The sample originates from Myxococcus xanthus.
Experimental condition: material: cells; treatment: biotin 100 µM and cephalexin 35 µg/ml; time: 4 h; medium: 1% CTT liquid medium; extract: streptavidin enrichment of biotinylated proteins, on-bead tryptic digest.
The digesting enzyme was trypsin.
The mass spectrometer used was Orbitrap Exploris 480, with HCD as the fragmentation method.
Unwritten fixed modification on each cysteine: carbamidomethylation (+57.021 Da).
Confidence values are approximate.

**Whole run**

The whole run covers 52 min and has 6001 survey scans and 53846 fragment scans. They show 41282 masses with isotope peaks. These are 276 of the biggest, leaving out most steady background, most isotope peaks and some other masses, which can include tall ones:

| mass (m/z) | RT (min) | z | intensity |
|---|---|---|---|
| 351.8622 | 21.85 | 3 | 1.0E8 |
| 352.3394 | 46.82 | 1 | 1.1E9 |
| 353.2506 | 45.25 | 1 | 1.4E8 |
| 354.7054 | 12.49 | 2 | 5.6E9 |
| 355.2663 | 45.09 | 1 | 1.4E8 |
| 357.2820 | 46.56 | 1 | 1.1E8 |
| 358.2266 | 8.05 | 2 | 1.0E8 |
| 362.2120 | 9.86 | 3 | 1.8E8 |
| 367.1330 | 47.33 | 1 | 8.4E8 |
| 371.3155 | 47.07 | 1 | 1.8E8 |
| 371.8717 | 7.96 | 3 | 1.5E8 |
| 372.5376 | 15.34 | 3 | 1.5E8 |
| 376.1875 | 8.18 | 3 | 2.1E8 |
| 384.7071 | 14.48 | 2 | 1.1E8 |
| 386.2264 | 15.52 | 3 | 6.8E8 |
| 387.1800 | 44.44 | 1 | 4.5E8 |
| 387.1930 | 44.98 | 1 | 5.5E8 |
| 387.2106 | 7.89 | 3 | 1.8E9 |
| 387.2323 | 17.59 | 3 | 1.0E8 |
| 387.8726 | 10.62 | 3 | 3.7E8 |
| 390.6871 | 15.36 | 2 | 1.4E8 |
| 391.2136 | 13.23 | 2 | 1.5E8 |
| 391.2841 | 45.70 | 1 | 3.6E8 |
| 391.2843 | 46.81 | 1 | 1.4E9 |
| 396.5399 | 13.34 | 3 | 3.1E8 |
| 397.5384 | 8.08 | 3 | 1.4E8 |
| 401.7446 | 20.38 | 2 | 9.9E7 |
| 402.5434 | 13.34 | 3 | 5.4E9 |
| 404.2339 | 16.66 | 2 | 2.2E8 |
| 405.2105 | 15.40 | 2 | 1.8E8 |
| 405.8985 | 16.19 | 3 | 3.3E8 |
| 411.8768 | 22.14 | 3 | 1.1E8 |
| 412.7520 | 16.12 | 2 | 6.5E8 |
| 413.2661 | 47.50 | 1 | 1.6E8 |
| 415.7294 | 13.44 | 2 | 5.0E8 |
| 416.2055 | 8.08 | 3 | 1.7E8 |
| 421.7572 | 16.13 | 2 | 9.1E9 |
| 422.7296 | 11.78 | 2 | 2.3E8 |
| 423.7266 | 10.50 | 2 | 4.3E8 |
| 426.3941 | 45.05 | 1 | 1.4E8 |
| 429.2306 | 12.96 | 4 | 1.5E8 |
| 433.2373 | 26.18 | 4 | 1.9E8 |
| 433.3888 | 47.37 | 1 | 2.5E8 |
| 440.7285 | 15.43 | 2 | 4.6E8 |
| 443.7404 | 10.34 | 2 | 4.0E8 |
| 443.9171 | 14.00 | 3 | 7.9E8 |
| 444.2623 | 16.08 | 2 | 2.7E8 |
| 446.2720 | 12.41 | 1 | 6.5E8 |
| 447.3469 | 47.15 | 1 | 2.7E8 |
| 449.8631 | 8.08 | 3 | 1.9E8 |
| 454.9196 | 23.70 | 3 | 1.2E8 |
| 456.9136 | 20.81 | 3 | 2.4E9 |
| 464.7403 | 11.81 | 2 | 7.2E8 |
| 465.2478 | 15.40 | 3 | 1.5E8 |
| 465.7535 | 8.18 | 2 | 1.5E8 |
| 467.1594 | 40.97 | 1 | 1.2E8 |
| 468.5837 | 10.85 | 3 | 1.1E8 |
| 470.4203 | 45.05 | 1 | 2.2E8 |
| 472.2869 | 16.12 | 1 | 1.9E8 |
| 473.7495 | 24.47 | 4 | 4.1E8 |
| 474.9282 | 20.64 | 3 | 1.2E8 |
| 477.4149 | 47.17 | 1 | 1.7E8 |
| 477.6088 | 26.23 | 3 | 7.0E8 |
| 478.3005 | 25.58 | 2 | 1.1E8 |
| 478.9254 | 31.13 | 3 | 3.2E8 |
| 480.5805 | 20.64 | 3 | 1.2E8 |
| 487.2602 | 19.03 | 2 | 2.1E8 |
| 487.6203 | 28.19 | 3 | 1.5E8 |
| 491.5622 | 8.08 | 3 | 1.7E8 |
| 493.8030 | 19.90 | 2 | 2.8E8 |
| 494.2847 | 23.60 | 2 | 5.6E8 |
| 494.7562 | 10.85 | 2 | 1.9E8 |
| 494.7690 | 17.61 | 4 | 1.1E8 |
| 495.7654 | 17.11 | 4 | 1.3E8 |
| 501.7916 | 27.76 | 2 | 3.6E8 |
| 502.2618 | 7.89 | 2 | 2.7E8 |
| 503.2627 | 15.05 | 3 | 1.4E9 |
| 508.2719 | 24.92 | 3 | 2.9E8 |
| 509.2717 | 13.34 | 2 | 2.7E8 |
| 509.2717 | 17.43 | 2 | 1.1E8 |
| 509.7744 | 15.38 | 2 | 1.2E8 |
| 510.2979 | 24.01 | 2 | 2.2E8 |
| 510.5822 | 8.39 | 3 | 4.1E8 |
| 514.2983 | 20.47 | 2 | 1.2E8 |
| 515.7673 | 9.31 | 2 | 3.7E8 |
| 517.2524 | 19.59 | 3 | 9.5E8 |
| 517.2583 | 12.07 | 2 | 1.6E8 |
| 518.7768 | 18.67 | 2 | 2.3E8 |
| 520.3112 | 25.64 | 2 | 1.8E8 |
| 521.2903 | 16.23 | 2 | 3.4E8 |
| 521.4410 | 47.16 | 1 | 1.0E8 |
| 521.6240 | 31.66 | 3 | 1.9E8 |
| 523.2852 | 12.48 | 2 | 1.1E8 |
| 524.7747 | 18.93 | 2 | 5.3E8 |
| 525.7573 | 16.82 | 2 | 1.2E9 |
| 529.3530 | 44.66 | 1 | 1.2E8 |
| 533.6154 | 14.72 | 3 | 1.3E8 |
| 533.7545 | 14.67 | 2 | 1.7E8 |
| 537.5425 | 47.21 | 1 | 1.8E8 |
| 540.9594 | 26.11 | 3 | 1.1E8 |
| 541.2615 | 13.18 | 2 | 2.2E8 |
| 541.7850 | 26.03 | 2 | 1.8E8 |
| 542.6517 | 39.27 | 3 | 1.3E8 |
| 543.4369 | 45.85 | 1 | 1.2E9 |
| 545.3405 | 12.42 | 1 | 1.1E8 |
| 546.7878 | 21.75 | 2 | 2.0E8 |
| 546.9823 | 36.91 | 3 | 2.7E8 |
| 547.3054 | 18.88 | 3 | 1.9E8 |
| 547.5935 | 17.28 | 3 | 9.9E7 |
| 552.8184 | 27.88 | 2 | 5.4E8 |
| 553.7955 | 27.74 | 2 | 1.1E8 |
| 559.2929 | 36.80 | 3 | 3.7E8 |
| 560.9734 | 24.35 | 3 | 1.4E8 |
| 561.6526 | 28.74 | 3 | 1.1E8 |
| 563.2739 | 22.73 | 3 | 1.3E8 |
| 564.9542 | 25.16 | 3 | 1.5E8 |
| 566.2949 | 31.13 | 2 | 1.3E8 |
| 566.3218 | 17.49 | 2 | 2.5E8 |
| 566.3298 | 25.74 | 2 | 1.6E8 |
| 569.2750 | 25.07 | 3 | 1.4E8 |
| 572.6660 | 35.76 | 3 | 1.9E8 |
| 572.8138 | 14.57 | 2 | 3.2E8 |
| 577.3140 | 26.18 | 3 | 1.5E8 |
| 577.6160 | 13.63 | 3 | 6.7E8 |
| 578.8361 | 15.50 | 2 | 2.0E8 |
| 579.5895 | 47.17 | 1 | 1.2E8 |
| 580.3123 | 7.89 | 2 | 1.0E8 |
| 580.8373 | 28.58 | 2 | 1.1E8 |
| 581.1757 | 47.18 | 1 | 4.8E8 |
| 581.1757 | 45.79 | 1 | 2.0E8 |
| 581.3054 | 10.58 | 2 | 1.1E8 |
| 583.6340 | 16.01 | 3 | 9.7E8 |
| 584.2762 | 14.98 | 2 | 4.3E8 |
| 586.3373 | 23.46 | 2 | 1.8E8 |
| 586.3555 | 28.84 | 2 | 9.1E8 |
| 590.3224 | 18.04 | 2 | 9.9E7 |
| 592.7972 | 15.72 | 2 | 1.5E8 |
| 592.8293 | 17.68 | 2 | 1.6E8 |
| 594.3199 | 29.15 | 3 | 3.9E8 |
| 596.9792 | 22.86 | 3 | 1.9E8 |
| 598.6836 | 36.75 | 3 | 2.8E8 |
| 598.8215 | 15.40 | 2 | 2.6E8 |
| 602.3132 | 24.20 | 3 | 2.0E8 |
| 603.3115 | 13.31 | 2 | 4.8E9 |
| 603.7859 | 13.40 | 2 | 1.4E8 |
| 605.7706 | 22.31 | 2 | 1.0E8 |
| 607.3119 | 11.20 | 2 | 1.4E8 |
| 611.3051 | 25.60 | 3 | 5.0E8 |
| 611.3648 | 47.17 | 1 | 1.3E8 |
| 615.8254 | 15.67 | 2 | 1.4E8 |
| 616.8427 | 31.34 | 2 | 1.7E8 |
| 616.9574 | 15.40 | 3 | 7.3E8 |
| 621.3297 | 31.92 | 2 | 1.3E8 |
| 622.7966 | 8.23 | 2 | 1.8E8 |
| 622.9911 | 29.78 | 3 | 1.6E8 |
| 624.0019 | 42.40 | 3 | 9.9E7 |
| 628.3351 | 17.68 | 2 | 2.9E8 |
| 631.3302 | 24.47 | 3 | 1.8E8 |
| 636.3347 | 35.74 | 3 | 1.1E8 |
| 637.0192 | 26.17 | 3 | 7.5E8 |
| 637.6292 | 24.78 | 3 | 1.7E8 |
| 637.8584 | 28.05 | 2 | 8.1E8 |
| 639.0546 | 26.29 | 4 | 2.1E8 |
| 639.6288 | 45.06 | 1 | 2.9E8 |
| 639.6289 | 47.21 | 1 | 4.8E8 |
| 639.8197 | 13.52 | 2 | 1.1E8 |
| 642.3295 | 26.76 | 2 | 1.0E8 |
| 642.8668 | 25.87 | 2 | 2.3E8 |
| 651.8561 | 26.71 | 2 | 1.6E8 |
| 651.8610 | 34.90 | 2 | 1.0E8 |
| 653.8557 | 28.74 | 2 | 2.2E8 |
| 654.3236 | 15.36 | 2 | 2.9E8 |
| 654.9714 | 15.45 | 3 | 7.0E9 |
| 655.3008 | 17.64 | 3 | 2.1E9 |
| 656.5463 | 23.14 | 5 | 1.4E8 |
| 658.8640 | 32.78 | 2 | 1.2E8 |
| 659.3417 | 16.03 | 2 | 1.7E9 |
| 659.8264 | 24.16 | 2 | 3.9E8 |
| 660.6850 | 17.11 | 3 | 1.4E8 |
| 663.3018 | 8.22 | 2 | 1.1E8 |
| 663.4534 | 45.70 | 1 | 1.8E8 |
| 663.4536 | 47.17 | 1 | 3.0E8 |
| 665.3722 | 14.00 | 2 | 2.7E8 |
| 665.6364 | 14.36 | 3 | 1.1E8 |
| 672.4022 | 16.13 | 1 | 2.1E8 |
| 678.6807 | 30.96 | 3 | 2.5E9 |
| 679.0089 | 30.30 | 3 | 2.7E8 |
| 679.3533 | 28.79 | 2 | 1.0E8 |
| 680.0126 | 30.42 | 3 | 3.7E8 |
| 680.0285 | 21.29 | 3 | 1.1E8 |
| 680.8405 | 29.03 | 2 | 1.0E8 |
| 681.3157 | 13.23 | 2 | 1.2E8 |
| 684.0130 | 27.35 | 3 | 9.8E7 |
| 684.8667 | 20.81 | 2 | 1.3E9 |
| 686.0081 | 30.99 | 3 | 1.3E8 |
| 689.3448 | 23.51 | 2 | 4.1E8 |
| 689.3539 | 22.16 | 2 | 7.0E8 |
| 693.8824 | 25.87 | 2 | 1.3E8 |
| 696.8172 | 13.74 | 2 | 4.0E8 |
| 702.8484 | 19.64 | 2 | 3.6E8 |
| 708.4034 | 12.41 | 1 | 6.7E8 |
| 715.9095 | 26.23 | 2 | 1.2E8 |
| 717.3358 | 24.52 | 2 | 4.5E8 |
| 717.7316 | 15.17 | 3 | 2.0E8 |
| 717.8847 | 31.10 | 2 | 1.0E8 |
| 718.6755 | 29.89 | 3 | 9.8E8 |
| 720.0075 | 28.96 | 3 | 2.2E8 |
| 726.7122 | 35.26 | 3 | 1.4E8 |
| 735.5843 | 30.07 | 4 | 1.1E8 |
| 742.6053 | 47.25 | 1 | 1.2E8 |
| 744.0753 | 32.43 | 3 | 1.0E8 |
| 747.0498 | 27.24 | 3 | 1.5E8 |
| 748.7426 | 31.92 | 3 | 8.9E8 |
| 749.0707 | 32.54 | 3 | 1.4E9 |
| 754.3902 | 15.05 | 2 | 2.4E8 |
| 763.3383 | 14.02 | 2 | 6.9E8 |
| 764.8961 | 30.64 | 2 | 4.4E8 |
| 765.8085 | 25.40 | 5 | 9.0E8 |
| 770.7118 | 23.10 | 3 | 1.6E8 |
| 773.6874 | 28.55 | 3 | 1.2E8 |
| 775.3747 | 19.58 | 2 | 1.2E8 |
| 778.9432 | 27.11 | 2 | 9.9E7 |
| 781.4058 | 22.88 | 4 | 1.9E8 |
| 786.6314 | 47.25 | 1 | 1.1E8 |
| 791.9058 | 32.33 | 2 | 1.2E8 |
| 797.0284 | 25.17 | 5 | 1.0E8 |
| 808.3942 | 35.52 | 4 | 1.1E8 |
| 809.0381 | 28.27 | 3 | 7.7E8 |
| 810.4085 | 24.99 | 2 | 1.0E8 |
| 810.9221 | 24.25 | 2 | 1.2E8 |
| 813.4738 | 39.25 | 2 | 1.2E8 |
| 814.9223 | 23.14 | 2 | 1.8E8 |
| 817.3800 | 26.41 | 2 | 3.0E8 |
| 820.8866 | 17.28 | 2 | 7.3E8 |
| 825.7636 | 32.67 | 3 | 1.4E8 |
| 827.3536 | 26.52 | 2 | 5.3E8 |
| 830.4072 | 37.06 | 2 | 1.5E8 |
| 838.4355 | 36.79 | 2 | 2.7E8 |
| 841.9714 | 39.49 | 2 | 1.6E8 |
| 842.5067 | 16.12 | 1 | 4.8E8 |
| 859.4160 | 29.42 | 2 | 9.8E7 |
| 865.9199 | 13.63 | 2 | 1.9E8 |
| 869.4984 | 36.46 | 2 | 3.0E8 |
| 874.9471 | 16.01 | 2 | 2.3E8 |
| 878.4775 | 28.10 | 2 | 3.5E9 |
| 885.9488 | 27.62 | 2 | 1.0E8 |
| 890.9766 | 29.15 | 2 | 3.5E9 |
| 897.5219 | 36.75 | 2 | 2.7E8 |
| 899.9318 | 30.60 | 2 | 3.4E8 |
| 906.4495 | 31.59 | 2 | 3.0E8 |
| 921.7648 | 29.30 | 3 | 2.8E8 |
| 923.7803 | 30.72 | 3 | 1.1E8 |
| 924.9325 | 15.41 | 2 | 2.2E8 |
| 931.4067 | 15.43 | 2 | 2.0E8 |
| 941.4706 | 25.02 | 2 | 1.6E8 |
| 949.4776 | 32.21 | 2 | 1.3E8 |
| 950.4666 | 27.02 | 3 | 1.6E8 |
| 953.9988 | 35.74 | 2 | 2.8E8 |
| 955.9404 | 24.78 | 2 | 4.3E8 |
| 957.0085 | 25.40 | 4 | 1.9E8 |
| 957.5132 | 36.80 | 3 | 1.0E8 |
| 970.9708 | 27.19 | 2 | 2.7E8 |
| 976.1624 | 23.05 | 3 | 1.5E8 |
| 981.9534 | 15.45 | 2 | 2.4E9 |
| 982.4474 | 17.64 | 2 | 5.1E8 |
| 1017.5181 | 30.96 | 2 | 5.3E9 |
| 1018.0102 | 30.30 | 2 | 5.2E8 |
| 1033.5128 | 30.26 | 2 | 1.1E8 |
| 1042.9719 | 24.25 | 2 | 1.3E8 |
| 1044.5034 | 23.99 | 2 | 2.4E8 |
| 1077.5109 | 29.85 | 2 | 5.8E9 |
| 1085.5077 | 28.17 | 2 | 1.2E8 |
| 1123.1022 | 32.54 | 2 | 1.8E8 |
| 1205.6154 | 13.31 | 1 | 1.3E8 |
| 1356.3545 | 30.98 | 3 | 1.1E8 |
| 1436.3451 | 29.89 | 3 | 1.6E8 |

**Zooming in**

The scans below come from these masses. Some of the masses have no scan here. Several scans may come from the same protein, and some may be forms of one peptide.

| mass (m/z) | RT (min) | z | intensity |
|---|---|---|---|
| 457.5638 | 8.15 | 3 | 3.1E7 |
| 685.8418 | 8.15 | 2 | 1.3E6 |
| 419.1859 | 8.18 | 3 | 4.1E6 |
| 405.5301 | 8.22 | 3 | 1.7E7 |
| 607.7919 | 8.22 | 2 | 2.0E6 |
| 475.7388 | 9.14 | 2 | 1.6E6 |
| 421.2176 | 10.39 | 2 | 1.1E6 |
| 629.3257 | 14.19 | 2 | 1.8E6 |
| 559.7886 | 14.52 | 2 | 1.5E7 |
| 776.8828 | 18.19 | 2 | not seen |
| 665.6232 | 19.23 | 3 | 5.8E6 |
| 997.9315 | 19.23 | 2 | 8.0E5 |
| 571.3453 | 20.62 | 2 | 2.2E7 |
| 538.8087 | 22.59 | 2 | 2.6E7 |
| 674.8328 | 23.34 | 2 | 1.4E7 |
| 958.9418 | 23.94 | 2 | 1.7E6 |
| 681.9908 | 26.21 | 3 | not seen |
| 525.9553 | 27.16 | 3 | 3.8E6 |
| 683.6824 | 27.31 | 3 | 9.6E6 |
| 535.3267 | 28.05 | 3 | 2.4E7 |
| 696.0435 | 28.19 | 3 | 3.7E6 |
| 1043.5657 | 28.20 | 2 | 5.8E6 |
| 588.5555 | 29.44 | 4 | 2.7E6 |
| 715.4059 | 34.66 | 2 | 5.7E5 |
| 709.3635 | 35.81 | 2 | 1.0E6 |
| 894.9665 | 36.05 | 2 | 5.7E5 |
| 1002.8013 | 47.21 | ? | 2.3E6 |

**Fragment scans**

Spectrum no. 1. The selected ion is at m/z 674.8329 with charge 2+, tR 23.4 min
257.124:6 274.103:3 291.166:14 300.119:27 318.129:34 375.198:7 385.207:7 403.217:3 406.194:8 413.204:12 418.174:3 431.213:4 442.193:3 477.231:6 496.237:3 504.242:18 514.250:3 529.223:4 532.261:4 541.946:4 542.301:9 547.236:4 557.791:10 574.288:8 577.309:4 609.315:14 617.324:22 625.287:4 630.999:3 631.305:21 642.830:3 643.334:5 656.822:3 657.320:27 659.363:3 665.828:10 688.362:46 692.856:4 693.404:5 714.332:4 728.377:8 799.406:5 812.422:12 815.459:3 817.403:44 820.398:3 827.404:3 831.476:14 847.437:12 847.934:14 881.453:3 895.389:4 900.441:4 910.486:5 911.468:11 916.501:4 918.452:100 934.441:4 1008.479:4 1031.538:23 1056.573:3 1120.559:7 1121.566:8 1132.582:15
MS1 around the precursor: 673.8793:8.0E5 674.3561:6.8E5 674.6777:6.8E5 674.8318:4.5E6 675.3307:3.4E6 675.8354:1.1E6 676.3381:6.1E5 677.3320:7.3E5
What each peak is:
ion	m/z
y3	375.198
y4	504.242
y5	617.324
y6	688.362
y7	817.403
y8	918.452
y9	1031.538
y10	1132.582
b3	318.129
b4	431.213
b5	532.261
y8-H2O	900.441
y10-H2O^2+	557.791
b3-H2O	300.119
b4-H2O	413.204
b5-H2O	514.250
b7-H2O	714.332
a4	403.217
precursor-H2O^2+	665.828
Peptide: TDTLTEAIEEAR [99%]

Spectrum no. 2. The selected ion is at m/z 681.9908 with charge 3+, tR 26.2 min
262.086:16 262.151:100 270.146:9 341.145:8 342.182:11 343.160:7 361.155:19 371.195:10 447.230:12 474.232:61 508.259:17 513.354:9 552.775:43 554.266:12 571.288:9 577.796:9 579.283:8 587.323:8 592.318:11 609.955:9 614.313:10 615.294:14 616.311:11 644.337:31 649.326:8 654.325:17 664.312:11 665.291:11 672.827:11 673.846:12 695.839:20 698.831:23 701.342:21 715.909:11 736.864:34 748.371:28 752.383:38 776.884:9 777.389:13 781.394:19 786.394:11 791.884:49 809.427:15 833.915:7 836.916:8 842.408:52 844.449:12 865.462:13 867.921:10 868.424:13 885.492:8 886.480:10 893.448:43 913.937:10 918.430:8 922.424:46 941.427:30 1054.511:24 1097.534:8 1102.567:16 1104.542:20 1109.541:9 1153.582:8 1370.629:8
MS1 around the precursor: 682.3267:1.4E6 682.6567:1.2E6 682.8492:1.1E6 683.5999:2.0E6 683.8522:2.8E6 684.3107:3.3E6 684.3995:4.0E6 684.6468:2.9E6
What each peak is:
ion	m/z
y2	262.151
y4	474.232
y5	587.323
y6	644.337
y7	781.394
y8	941.427
y9	1054.511
y10	1153.582
y12^2+	698.831
y13^2+	748.371
y14^2+	791.884
y15^2+	842.408
y16^2+	922.424
b3	361.155
int. CT	262.086
int. VNE	343.160
Peptide: SLCTSVNEVICHGIPDSR [99%]

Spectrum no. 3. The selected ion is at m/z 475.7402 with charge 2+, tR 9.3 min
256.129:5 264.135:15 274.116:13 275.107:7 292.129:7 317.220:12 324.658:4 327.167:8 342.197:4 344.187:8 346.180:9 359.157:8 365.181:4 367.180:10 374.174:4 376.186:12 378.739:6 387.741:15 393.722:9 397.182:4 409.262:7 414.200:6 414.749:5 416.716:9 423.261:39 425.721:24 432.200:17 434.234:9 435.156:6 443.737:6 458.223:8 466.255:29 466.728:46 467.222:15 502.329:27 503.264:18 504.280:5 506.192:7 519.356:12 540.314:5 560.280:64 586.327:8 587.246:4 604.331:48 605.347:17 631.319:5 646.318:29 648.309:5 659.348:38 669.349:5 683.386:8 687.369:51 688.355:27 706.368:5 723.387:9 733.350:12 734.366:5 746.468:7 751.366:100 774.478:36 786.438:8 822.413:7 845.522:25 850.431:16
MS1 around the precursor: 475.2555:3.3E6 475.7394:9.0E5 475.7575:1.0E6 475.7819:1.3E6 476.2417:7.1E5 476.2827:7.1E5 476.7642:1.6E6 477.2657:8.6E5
What each peak is: no assignments
Peptide: unidentified
Several fragments fit a peptide of similar m/z: VVM(ox)TADAVK (2+, m/z 475.26): y3 317.220, b3 346.180, y6 604.331, y7 751.366, y8 850.431

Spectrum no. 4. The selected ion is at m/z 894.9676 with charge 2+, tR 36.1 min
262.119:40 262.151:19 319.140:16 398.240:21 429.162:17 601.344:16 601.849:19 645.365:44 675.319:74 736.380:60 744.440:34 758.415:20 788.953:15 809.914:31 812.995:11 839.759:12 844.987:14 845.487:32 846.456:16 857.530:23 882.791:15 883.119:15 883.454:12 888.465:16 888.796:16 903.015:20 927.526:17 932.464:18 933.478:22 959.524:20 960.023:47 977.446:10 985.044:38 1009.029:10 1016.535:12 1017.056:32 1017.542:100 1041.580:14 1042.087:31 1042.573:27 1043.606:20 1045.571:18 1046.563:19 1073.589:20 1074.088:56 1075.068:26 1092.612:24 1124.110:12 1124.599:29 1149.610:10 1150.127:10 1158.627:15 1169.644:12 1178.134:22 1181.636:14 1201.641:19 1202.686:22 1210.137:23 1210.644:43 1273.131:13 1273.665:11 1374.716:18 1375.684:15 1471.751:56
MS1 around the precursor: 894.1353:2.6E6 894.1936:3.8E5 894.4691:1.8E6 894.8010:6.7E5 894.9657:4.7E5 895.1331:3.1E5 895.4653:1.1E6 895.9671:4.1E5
What each peak is:
ion	m/z
y6	645.365
y7	744.440
y8	857.530
y9	1043.606
y10	1158.627
y11	1273.665
y12	1374.716
y13	1471.751
y13^2+	736.380
y14^2+	809.914
int. PTDD	429.162
Peptide: GIFPTDDWLVTAGIQR [99%]

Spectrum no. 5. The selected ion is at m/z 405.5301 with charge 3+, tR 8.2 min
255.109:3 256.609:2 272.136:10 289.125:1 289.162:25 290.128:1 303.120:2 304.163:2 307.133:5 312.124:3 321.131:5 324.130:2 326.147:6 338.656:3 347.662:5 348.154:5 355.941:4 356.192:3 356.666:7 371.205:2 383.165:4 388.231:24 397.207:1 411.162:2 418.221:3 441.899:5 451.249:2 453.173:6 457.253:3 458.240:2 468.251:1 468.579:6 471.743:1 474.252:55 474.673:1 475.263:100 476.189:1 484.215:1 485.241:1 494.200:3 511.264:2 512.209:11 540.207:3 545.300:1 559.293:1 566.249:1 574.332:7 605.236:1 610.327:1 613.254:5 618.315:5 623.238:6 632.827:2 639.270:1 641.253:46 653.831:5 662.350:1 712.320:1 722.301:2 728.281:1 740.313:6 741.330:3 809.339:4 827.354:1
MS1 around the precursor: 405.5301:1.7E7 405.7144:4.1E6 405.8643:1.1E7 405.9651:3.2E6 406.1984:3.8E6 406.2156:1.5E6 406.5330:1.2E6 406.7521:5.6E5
What each peak is:
ion	m/z
y2	289.162
y3	388.231
y4	475.263
y5	574.332
b3	326.147
b4	383.165
b5	512.209
b5^2+	256.609
b6	641.253
b6^2+	321.131
b8	827.354
y2-NH3	272.136
y3-NH3	371.205
y4-H2O	457.253
y4-NH3	458.240
b5-H2O	494.200
b6-H2O	623.238
b6-H2O^2+	312.124
b8-H2O	809.339
a5	484.215
a6	613.254
int. HGE	324.130
int. SHGE	411.162
int. HGEE	453.173
Peptide: TSHGEEVSVNR [99%]

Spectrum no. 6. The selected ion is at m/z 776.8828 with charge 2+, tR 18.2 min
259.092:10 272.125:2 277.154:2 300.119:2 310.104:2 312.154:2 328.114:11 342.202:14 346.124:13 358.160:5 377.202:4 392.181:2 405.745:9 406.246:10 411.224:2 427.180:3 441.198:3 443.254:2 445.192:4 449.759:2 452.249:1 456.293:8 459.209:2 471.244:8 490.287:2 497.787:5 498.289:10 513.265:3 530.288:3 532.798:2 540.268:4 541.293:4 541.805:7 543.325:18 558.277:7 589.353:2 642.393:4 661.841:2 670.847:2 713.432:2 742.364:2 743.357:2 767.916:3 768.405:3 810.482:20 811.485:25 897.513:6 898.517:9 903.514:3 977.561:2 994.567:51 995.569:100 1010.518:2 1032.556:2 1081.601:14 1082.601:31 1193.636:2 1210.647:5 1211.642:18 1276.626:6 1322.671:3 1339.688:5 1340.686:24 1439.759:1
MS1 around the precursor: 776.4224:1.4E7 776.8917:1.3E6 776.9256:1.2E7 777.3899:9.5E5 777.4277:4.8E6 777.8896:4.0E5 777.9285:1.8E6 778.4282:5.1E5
What each peak is:
ion	m/z
y3	377.202
y4	490.287
y5	589.353
y8	903.514
y9	1032.556
y11	1276.626
b2	277.154
b3	392.181
y8-H2O^2+	443.254
Peptide: LYDEESQVVITEK [80%]

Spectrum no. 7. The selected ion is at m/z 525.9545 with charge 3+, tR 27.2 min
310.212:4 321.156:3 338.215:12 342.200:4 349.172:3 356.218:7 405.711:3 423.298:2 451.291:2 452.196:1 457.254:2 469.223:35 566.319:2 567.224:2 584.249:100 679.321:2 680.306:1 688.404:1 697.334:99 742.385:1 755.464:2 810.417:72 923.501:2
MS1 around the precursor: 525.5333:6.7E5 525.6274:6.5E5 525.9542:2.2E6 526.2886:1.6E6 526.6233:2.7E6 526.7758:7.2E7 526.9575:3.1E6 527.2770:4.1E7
What each peak is: no assignments
Peptide: no confident match
Several fragments fit a peptide of similar m/z: ELLLDMYR (2+, m/z 526.78): b3 356.218, y3 469.223, y4 584.249, y5 697.334, y6 810.417, y7 923.501

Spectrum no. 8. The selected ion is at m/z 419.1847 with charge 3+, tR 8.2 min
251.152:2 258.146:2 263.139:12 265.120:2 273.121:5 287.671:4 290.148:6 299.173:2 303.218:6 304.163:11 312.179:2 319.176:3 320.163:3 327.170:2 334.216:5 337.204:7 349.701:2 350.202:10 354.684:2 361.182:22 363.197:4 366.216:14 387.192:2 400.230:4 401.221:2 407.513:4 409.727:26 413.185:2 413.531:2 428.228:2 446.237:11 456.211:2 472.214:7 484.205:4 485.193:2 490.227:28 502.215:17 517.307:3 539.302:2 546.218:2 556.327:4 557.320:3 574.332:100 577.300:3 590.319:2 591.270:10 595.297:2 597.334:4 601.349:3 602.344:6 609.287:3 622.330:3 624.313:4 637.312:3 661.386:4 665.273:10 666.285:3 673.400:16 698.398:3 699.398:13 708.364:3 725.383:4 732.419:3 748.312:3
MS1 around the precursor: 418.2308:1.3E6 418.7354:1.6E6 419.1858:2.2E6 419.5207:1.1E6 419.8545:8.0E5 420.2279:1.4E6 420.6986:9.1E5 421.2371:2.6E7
What each peak is:
ion	m/z
y2	290.148
y3	361.182
y4	490.227
y5	591.270
b2	258.146
b3	387.192
b4	502.215
b5	665.273
y2-NH3	273.121
y4-H2O	472.214
b4-H2O	484.205
b4-NH3	485.193
b6-H2O	748.312
precursor-H2O^3+	413.185
Peptide: KEEDYTEADR [99%]

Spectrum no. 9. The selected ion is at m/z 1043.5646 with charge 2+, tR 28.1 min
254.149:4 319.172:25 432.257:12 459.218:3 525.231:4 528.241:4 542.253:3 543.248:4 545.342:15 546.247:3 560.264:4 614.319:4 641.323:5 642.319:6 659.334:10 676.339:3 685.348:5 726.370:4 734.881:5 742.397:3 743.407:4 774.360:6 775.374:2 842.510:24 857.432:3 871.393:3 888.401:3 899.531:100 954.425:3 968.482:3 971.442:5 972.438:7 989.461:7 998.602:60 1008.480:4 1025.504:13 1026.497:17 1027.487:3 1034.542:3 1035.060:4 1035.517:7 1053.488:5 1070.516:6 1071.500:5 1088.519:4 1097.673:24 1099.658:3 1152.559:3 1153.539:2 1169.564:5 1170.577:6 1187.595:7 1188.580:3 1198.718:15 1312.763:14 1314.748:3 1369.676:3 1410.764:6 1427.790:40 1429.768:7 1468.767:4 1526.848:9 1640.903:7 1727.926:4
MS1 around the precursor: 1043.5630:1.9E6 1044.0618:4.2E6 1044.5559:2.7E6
What each peak is:
ion	m/z
y3	319.172
y4	432.257
y5	545.342
y8	842.510
y9	899.531
y10	998.602
y11	1097.673
y12	1198.718
y13	1312.763
y14	1427.790
y15	1526.848
y16	1640.903
y17	1727.926
b6	560.264
b7	659.334
b8	774.360
b9	888.401
b10	989.461
b11	1088.519
b12	1187.595
y14-NH3	1410.764
b3-H2O	254.149
b6-H2O	542.253
b6-NH3	543.248
b7-H2O	641.323
b7-NH3	642.319
b9-NH3	871.393
b10-H2O	971.442
b10-NH3	972.438
b11-H2O	1070.516
b11-NH3	1071.500
b12-H2O	1169.564
b12-NH3	1170.577
precursor-H2O^2+	1034.542
precursor-NH3^2+	1035.060
Peptide: LSASSNVDNTVVGPSILISGR [99%]

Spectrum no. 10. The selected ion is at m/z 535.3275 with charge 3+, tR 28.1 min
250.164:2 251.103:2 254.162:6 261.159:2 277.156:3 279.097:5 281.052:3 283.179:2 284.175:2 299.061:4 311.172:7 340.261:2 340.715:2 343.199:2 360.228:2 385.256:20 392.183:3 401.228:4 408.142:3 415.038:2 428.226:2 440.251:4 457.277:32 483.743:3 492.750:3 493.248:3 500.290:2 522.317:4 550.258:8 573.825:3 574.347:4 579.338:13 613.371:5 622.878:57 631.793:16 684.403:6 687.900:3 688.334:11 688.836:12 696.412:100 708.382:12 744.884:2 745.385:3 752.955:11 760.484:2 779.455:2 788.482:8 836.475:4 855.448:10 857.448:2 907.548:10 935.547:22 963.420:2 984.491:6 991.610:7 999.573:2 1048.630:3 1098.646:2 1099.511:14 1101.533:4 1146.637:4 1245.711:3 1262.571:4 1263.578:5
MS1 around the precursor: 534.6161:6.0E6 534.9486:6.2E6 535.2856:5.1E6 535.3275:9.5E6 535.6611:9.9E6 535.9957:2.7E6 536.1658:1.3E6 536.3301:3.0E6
What each peak is:
ion	m/z
y7	684.403
y13^2+	696.412
y14^2+	752.955
b3	360.228
b4	457.277
b9	991.610
b10	1048.630
b11^2+	574.347
b12^2+	622.878
y3-NH3	343.199
y4-NH3	440.251
y13-NH3^2+	687.900
int. PR	254.162
int. IF	261.159
int. VPN	311.172
int. FPR	401.228
Peptide: VIFPRPPLAGVPNVK [99%]
Looks chimeric with: ILLYDEFEGHPLR (3+, m/z 534.62): b3 340.261, y3 385.256, y4 522.317, y5 579.338, y6 708.382, y7 855.448, y8 984.491, y9 1099.511, y10 1262.571

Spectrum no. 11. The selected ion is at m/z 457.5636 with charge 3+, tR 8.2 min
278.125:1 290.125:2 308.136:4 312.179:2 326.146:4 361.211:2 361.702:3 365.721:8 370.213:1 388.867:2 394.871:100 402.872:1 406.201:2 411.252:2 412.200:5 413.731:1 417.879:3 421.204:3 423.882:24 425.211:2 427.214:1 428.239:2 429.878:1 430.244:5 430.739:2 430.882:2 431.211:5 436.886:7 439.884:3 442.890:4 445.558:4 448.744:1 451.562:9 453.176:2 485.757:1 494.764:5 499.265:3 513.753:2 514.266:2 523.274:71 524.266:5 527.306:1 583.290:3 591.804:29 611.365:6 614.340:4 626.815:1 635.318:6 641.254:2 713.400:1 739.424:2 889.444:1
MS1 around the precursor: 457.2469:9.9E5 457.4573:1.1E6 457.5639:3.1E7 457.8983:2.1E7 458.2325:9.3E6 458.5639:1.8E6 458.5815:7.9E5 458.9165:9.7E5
What each peak is:
ion	m/z
y6^2+	365.721
y7^2+	430.244
y8^2+	494.764
y9^2+	523.274
y10^2+	591.804
y10^3+	394.871
y11^2+	635.318
y11^3+	423.882
b3	326.146
b6	641.254
y3-NH3	428.239
y4-NH3	527.306
y5-NH3	614.340
y8-H2O^2+	485.757
y9-H2O^2+	514.266
y10-NH3^2+	583.290
b3-H2O	308.136
precursor-H2O^3+	451.562
int. HGEE	453.176
Peptide: TSHGEEVSVNRR [99%]

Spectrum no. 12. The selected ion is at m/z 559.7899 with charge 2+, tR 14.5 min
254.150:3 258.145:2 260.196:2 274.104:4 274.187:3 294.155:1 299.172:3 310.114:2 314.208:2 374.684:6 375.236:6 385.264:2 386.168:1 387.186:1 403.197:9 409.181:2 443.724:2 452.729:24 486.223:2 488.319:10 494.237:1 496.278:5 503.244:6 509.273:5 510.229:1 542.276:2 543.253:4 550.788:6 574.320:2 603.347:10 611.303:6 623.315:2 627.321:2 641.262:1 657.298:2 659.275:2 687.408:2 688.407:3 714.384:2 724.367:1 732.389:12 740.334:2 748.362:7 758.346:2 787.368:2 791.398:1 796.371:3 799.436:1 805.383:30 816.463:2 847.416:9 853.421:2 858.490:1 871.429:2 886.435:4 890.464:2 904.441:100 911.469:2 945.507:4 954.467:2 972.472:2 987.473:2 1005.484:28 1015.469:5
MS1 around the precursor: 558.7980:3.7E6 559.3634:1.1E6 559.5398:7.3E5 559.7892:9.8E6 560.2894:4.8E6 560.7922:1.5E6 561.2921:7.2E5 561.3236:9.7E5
What each peak is:
ion	m/z
y2	274.187
y3	375.236
y4	488.319
y5	603.347
y6	732.389
y7	847.416
y8	904.441
y9	1005.484
y9^2+	503.244
b4	387.186
y6-H2O	714.384
y8-H2O	886.435
y9-H2O	987.473
y9-H2O^2+	494.237
b3-H2O	254.150
precursor-H2O^2+	550.788
int. TGD	274.104
int. LTV	314.208
Peptide: LTGDEDLTVR [99%]

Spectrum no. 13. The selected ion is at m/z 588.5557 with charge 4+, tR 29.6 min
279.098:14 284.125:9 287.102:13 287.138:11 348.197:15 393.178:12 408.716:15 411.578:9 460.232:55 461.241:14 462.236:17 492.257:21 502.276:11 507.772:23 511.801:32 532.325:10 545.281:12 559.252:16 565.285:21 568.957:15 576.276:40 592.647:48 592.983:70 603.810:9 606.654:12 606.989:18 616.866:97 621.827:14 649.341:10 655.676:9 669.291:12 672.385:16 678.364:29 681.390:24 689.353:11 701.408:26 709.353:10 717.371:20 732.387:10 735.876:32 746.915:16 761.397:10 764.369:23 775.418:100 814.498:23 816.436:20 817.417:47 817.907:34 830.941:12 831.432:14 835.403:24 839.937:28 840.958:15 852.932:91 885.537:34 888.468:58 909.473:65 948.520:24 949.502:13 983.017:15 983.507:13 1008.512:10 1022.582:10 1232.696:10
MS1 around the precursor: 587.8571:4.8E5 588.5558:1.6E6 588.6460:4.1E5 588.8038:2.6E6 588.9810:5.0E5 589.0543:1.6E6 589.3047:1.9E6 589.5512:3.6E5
What each peak is:
ion	m/z
y4	460.232
y6	701.408
y7	814.498
y8	885.537
y9	1022.582
y9^2+	511.801
y11^2+	616.866
y11^3+	411.578
y12^2+	681.390
y13^2+	746.915
y14^2+	775.418
y15^2+	839.937
y16^2+	888.468
y16^3+	592.647
b3	348.197
b4	462.236
b5	576.276
y12-H2O^2+	672.385
y15-H2O^2+	830.941
y15-NH3^2+	831.432
b5-NH3	559.252
int. PEG	284.125
int. PLHAL	532.325
y16^3+ iso1	592.983
Peptide: YAINNPEGMEPLHALLKPGMR [99%]

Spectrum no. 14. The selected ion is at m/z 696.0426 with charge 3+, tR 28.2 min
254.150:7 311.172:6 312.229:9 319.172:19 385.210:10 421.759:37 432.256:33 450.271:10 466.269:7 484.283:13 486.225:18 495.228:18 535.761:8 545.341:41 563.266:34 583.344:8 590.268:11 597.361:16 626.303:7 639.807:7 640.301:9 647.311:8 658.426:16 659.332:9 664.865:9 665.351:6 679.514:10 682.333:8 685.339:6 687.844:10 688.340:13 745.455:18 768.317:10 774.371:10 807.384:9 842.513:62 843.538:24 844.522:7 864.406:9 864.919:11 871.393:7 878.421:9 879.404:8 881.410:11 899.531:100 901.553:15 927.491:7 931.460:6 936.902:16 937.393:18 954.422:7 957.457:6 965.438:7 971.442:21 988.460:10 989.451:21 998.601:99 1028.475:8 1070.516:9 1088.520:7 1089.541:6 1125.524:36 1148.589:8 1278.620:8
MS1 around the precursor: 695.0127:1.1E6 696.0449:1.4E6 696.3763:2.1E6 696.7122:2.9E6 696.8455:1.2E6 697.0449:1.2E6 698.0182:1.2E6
Same neutral mass as scan 9, at another charge and at about the same time. Shared peaks include scan 9's b10, b11, y3, y4, y5, y8, y9 and y10.
What each peak is:
ion	m/z
y3	319.172
y4	432.256
y5	545.341
y6	658.426
y7	745.455
y8	842.513
y8^2+	421.759
y9	899.531
y9^2+	450.271
y10	998.601
b7	659.332
b8	774.371
b10	989.451
b11	1088.520
b3-H2O	254.150
b10-H2O	971.442
b11-H2O	1070.516
Peptide: LSASSNVDNTVVGPSILISGR [99%]

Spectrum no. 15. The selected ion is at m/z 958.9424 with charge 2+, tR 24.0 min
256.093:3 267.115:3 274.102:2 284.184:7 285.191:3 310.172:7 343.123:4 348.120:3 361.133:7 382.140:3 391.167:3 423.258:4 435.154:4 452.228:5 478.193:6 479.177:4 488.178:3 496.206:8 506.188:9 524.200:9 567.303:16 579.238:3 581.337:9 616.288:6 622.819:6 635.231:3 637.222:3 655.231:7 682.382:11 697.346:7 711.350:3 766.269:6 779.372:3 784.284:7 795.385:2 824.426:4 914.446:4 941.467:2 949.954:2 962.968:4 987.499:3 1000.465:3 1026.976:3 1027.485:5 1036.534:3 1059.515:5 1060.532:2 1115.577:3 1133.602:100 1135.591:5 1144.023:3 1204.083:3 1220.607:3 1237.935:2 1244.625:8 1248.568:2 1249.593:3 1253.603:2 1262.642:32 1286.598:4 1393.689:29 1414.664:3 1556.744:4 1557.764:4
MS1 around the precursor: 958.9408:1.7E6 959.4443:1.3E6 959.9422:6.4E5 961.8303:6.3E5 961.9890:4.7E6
What each peak is:
ion	m/z
y2	310.172
y3	423.258
y5	581.337
y6	682.382
y7	1036.534
y8	1133.602
y8^2+	567.303
y9	1262.642
y10	1393.689
y10^2+	697.346
y11	1556.744
b3	274.102
b4	361.133
b5	524.200
b6	655.231
b7	784.284
y8-H2O	1115.577
y9-H2O	1244.625
y9-H2O^2+	622.819
b3-H2O	256.093
b4-H2O	343.123
b5-H2O	506.188
b6-H2O	637.222
b7-H2O	766.269
a5	496.206
precursor-H2O^2+	949.954
int. SYM	382.140
int. PK(bio)	452.228
int. PK(bio)TSA	711.350
int. PK(bio)TSAL	824.426
Peptide: ASDSYMEPK(bio)TSALYK [90%]

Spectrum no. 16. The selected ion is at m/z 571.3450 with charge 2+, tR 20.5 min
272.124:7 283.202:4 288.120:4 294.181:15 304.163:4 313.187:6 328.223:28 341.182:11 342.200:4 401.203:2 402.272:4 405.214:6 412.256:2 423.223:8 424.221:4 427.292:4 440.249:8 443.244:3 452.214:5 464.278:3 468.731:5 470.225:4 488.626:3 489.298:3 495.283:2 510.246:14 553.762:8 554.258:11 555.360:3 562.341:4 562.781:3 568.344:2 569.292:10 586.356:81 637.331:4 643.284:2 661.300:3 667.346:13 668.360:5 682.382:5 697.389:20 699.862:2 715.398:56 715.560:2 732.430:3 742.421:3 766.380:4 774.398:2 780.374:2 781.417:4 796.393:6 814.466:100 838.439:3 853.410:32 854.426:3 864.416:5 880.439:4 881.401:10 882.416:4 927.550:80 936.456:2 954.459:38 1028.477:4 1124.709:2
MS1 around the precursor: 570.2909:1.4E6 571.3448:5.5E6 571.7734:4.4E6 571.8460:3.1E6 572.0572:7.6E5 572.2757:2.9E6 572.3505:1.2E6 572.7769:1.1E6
What each peak is:
ion	m/z
y4	402.272
y5	489.298
y6	586.356
y7	715.398
y8	814.466
y9	927.550
y9^2+	464.278
b3	328.223
b4	427.292
y6-H2O	568.344
y7-H2O	697.389
precursor-H2O^2+	562.341
int. PSGV	341.182
int. IVE	342.200
int. PSGVV	440.249
Peptide: TLIVEPSGVVK [99%]
Looks chimeric with: STTGELMEFK (2+, m/z 571.77): y2 294.181, y3 423.223, y5 667.346, y6 796.393, y7 853.410, y8 954.459

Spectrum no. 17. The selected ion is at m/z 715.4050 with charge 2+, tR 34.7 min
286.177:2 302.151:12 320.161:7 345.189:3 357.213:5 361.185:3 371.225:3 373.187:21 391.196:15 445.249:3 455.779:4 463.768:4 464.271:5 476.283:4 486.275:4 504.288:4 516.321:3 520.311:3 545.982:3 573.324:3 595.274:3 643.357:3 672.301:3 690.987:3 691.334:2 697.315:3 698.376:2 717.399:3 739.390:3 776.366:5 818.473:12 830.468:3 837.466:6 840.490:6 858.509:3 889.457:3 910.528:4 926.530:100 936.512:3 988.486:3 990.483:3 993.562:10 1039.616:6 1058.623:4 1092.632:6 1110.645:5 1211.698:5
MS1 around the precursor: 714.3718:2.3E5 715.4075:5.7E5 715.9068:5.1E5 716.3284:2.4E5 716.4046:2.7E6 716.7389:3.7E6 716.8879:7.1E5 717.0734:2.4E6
What each peak is:
ion	m/z
y3	361.185
y8	926.530
y8^2+	463.768
y9	1039.616
y9^2+	520.311
y10	1110.645
y11	1211.698
b3	320.161
b4	391.196
b5	504.288
y6-H2O	698.376
y10-H2O	1092.632
b3-H2O	302.151
b4-H2O	373.187
b5-H2O	486.275
a5	476.283
int. TAI	286.177
Peptide: AFTAIPILLEGER [90%]

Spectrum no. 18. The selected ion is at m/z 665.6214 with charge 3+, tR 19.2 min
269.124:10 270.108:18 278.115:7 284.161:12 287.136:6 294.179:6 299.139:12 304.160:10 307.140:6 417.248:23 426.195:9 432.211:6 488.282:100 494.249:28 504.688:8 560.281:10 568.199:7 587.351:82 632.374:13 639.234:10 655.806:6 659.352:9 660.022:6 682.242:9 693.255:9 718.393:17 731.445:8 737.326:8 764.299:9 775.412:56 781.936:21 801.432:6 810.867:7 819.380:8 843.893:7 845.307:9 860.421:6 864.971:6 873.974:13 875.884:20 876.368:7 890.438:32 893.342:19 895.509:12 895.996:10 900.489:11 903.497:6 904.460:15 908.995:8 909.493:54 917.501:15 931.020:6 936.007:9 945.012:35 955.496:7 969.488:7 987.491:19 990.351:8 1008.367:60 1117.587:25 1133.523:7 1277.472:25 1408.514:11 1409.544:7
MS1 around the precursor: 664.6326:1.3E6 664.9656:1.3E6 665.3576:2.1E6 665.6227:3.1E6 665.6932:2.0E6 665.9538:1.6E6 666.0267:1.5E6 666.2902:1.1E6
What each peak is:
ion	m/z
y2	304.160
y3	417.248
y4	488.282
y5	587.351
y5^2+	294.179
y6	718.393
y7	775.412
y8	890.438
y9	987.491
y9^2+	494.249
b5	693.255
b6	764.299
b7	893.342
b8	1008.367
b8^2+	504.688
b11	1277.472
b11^2+	639.234
b12	1408.514
y2-NH3	287.136
y9-H2O	969.488
b8-H2O	990.351
a2	299.139
int. PDG	270.108
int. YN	278.115
Peptide: YYNHDAEDPDGMVALER [99%]

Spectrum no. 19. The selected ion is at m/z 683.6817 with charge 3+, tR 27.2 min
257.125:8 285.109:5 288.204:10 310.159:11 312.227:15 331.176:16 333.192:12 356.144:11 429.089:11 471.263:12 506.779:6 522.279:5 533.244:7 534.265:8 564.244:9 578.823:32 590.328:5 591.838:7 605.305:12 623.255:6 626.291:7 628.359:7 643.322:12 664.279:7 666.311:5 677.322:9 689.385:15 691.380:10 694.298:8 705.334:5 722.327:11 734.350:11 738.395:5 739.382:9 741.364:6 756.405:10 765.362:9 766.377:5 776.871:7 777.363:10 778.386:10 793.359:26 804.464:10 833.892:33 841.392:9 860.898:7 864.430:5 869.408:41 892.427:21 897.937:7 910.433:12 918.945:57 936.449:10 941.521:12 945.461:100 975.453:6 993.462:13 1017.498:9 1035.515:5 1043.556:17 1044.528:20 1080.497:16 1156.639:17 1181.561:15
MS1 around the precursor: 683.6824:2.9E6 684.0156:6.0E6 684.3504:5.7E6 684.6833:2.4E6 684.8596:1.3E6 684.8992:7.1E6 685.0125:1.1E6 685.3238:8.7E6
What each peak is:
ion	m/z
y4	533.244
y5	664.279
y6	777.363
y8	945.461
y9	1044.528
y12^2+	705.334
y15^2+	833.892
y16^2+	869.408
y17^2+	918.945
b3	312.227
y16-NH3^2+	860.898
y17-NH3^2+	910.433
Peptide: VIVAGAENNHVPALMGWDR [99%]

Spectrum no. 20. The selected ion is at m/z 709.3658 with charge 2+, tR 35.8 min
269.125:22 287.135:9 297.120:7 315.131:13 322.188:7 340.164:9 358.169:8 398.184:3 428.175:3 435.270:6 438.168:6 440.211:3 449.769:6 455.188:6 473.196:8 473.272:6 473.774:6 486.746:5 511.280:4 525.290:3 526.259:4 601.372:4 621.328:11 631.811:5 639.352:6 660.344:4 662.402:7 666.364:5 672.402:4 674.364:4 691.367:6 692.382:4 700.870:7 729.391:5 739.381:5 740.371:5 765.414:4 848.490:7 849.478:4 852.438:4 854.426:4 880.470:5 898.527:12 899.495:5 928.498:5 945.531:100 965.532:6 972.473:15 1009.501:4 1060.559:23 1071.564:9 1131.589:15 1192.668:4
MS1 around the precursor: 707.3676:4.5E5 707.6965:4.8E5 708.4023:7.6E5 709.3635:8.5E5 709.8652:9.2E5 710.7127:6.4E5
What each peak is:
ion	m/z
y2	322.188
y3	435.270
y5	662.402
y6	848.490
y7	945.531
y7^2+	473.272
y8	1060.559
y9	1131.589
b3	287.135
b4	358.169
b5	473.196
y7-NH3	928.498
y10-H2O^2+	621.328
b3-H2O	269.125
b4-H2O	340.164
b5-H2O	455.188
int. QAD	315.131
int. PWN	398.184
y7^2+ iso1	473.774
Peptide: GTQADPWNLLFR [99%]

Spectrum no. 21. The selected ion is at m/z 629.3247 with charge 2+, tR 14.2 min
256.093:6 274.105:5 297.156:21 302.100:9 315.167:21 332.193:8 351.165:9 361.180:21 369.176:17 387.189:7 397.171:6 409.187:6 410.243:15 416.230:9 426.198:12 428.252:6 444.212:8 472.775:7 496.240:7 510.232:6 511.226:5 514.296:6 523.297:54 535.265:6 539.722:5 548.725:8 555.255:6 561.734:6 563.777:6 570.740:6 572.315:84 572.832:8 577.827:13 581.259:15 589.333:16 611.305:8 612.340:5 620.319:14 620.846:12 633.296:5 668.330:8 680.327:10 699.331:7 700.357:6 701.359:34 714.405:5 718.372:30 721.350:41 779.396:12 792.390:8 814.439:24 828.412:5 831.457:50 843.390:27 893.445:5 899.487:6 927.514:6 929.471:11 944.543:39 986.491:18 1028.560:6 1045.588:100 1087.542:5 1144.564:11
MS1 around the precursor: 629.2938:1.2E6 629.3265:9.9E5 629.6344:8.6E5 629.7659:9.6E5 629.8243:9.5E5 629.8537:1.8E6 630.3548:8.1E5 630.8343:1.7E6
What each peak is:
ion	m/z
y5	572.315
y6	701.359
y7	814.439
y8	929.471
y9	986.491
y10	1087.542
y11	1144.564
b5	444.212
y10-H2O^2+	535.265
y11-H2O^2+	563.777
b5-H2O	426.198
b7-H2O	668.330
precursor-H2O^2+	620.319
int. TGD-H2O	256.093
int. TGD	274.105
int. PAQ	297.156
int. TGDL	387.189
Peptide: LGTGDLEPAQTR [99%]
Looks chimeric with: EDGIYVTM(ox)EGK (2+, m/z 629.29): b3 302.100, y5 581.259, y6 680.327, y7 843.390

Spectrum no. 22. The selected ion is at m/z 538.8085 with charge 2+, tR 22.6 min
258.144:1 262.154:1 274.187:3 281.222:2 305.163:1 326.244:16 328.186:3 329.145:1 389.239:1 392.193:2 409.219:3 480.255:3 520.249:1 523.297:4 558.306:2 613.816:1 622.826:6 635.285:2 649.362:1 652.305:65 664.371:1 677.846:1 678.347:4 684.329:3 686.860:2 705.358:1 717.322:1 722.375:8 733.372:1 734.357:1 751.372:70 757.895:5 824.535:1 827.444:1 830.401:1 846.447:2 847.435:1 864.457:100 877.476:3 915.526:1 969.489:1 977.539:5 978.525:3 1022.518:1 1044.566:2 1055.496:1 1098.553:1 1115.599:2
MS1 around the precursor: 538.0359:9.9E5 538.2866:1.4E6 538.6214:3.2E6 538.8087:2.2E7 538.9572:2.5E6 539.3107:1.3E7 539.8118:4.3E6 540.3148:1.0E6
What each peak is:
ion	m/z
y3	409.219
y4	480.255
y6	652.305
y7	751.372
y8	864.457
y9	977.539
b3	326.244
y2-NH3	305.163
y3-NH3	392.193
y5-NH3	520.249
y8-H2O	846.447
y8-NH3	847.435
int. IVD	328.186
Peptide: VIIVDGASFR [99%]
Looks chimeric with: VAAQEAEALRADLEK (3+, m/z 538.62): y3 389.239, y8 915.526, y9 1044.566, y10 1115.599

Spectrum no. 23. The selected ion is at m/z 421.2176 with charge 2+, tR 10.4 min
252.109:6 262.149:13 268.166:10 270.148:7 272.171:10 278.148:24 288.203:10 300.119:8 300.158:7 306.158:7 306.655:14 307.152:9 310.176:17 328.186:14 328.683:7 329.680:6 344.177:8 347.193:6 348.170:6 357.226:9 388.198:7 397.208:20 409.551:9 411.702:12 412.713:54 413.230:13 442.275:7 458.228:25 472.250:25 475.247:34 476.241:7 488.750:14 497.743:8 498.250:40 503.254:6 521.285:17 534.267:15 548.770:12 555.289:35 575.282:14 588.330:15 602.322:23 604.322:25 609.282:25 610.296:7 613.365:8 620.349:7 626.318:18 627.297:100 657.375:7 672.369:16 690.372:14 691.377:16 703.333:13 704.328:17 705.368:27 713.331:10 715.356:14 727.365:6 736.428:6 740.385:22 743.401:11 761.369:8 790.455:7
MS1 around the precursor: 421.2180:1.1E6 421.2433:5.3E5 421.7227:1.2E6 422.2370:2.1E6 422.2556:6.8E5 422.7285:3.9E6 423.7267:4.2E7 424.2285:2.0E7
What each peak is:
ion	m/z
y2	310.176
y3	397.208
y4	498.250
y5	627.297
y6	740.385
b3	344.177
y5-H2O	609.282
precursor-NH3^2+	412.713
Peptide: TLETSYK [99%]

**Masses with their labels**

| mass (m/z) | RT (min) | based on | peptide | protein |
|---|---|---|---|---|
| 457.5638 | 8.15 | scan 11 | TSHGEEVSVNRR | DUF2088 domain-containing protein (A0A7Y4HDI6) |
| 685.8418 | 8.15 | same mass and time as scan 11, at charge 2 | TSHGEEVSVNRR | DUF2088 domain-containing protein (A0A7Y4HDI6) |
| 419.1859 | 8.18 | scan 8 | KEEDYTEADR | DUF2088 domain-containing protein (A0A7Y4HDI6) |
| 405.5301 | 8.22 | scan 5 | TSHGEEVSVNR | DUF2088 domain-containing protein (A0A7Y4HDI6) |
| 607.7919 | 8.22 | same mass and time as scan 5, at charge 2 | TSHGEEVSVNR | DUF2088 domain-containing protein (A0A7Y4HDI6) |
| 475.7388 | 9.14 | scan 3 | unassigned | - |
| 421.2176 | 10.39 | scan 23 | TLETSYK | DUF2088 domain-containing protein (A0A7Y4HDI6) |
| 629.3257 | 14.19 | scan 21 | LGTGDLEPAQTR | Pilus biogenesis operon protein (Q1DFE4) |
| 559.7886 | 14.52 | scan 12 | LTGDEDLTVR | bacP |
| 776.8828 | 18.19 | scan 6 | LYDEESQVVITEK (uncertain) | DUF2088 domain-containing protein (A0A7Y4HDI6), if the peptide is right |
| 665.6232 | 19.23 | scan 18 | YYNHDAEDPDGMVALER | DUF2088 domain-containing protein (A0A7Y4HDI6) |
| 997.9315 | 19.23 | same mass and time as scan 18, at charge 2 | YYNHDAEDPDGMVALER | DUF2088 domain-containing protein (A0A7Y4HDI6) |
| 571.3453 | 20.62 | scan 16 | TLIVEPSGVVK | bacP |
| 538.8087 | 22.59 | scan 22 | VIIVDGASFR | bacP |
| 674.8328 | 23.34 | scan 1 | TDTLTEAIEEAR | DUF2088 domain-containing protein (A0A7Y4HDI6) |
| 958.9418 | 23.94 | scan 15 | ASDSYMEPK(bio)TSALYK | DUF2088 domain-containing protein (A0A7Y4HDI6) |
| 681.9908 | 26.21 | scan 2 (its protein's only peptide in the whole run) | SLCTSVNEVICHGIPDSR | map (rests on one peptide) |
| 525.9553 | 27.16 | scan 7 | unassigned | - |
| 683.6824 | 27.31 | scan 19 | VIVAGAENNHVPALMGWDR | DUF2088 domain-containing protein (A0A7Y4HDI6) |
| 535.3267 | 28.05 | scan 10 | VIFPRPPLAGVPNVK | DUF2088 domain-containing protein (A0A7Y4HDI6) |
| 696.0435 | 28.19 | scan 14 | LSASSNVDNTVVGPSILISGR | bacP |
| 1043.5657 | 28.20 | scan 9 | LSASSNVDNTVVGPSILISGR | bacP |
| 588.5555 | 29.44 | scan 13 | YAINNPEGMEPLHALLKPGMR | DUF2088 domain-containing protein (A0A7Y4HDI6) |
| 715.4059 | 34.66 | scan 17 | AFTAIPILLEGER | Aspartate aminotransferase (A0AAE6KR52) |
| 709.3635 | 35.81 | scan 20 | GTQADPWNLLFR | Pilus biogenesis operon protein (Q1DFE4) |
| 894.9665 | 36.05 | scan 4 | GIFPTDDWLVTAGIQR | Pilus biogenesis operon protein (Q1DFE4) |
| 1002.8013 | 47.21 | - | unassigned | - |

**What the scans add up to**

- Scans 1, 5, 8, 10, 11, 13, 15, 18, 19 and 23: 10 peptides of DUF2088 domain-containing protein (HNV28_14815, A0A7Y4HDI6). These scans cover residues 46-60, 65-85, 159-187, 232-246, 283-292, 338-344 and 483-513 of its 536 residues. Scan 6 may belong here too.
- Scans 4, 20 and 21: 3 peptides of Pilus biogenesis operon protein (MXAN_0355, Q1DFE4). These scans cover residues 261-276, 362-373 and 426-437 of its 538 residues.
- Scans 9, 12, 14, 16 and 22: 4 peptides of Bactofilin BacP (bacP, Q1D3H2). These scans cover residues 7-37, 49-59 and 100-109 of its 240 residues.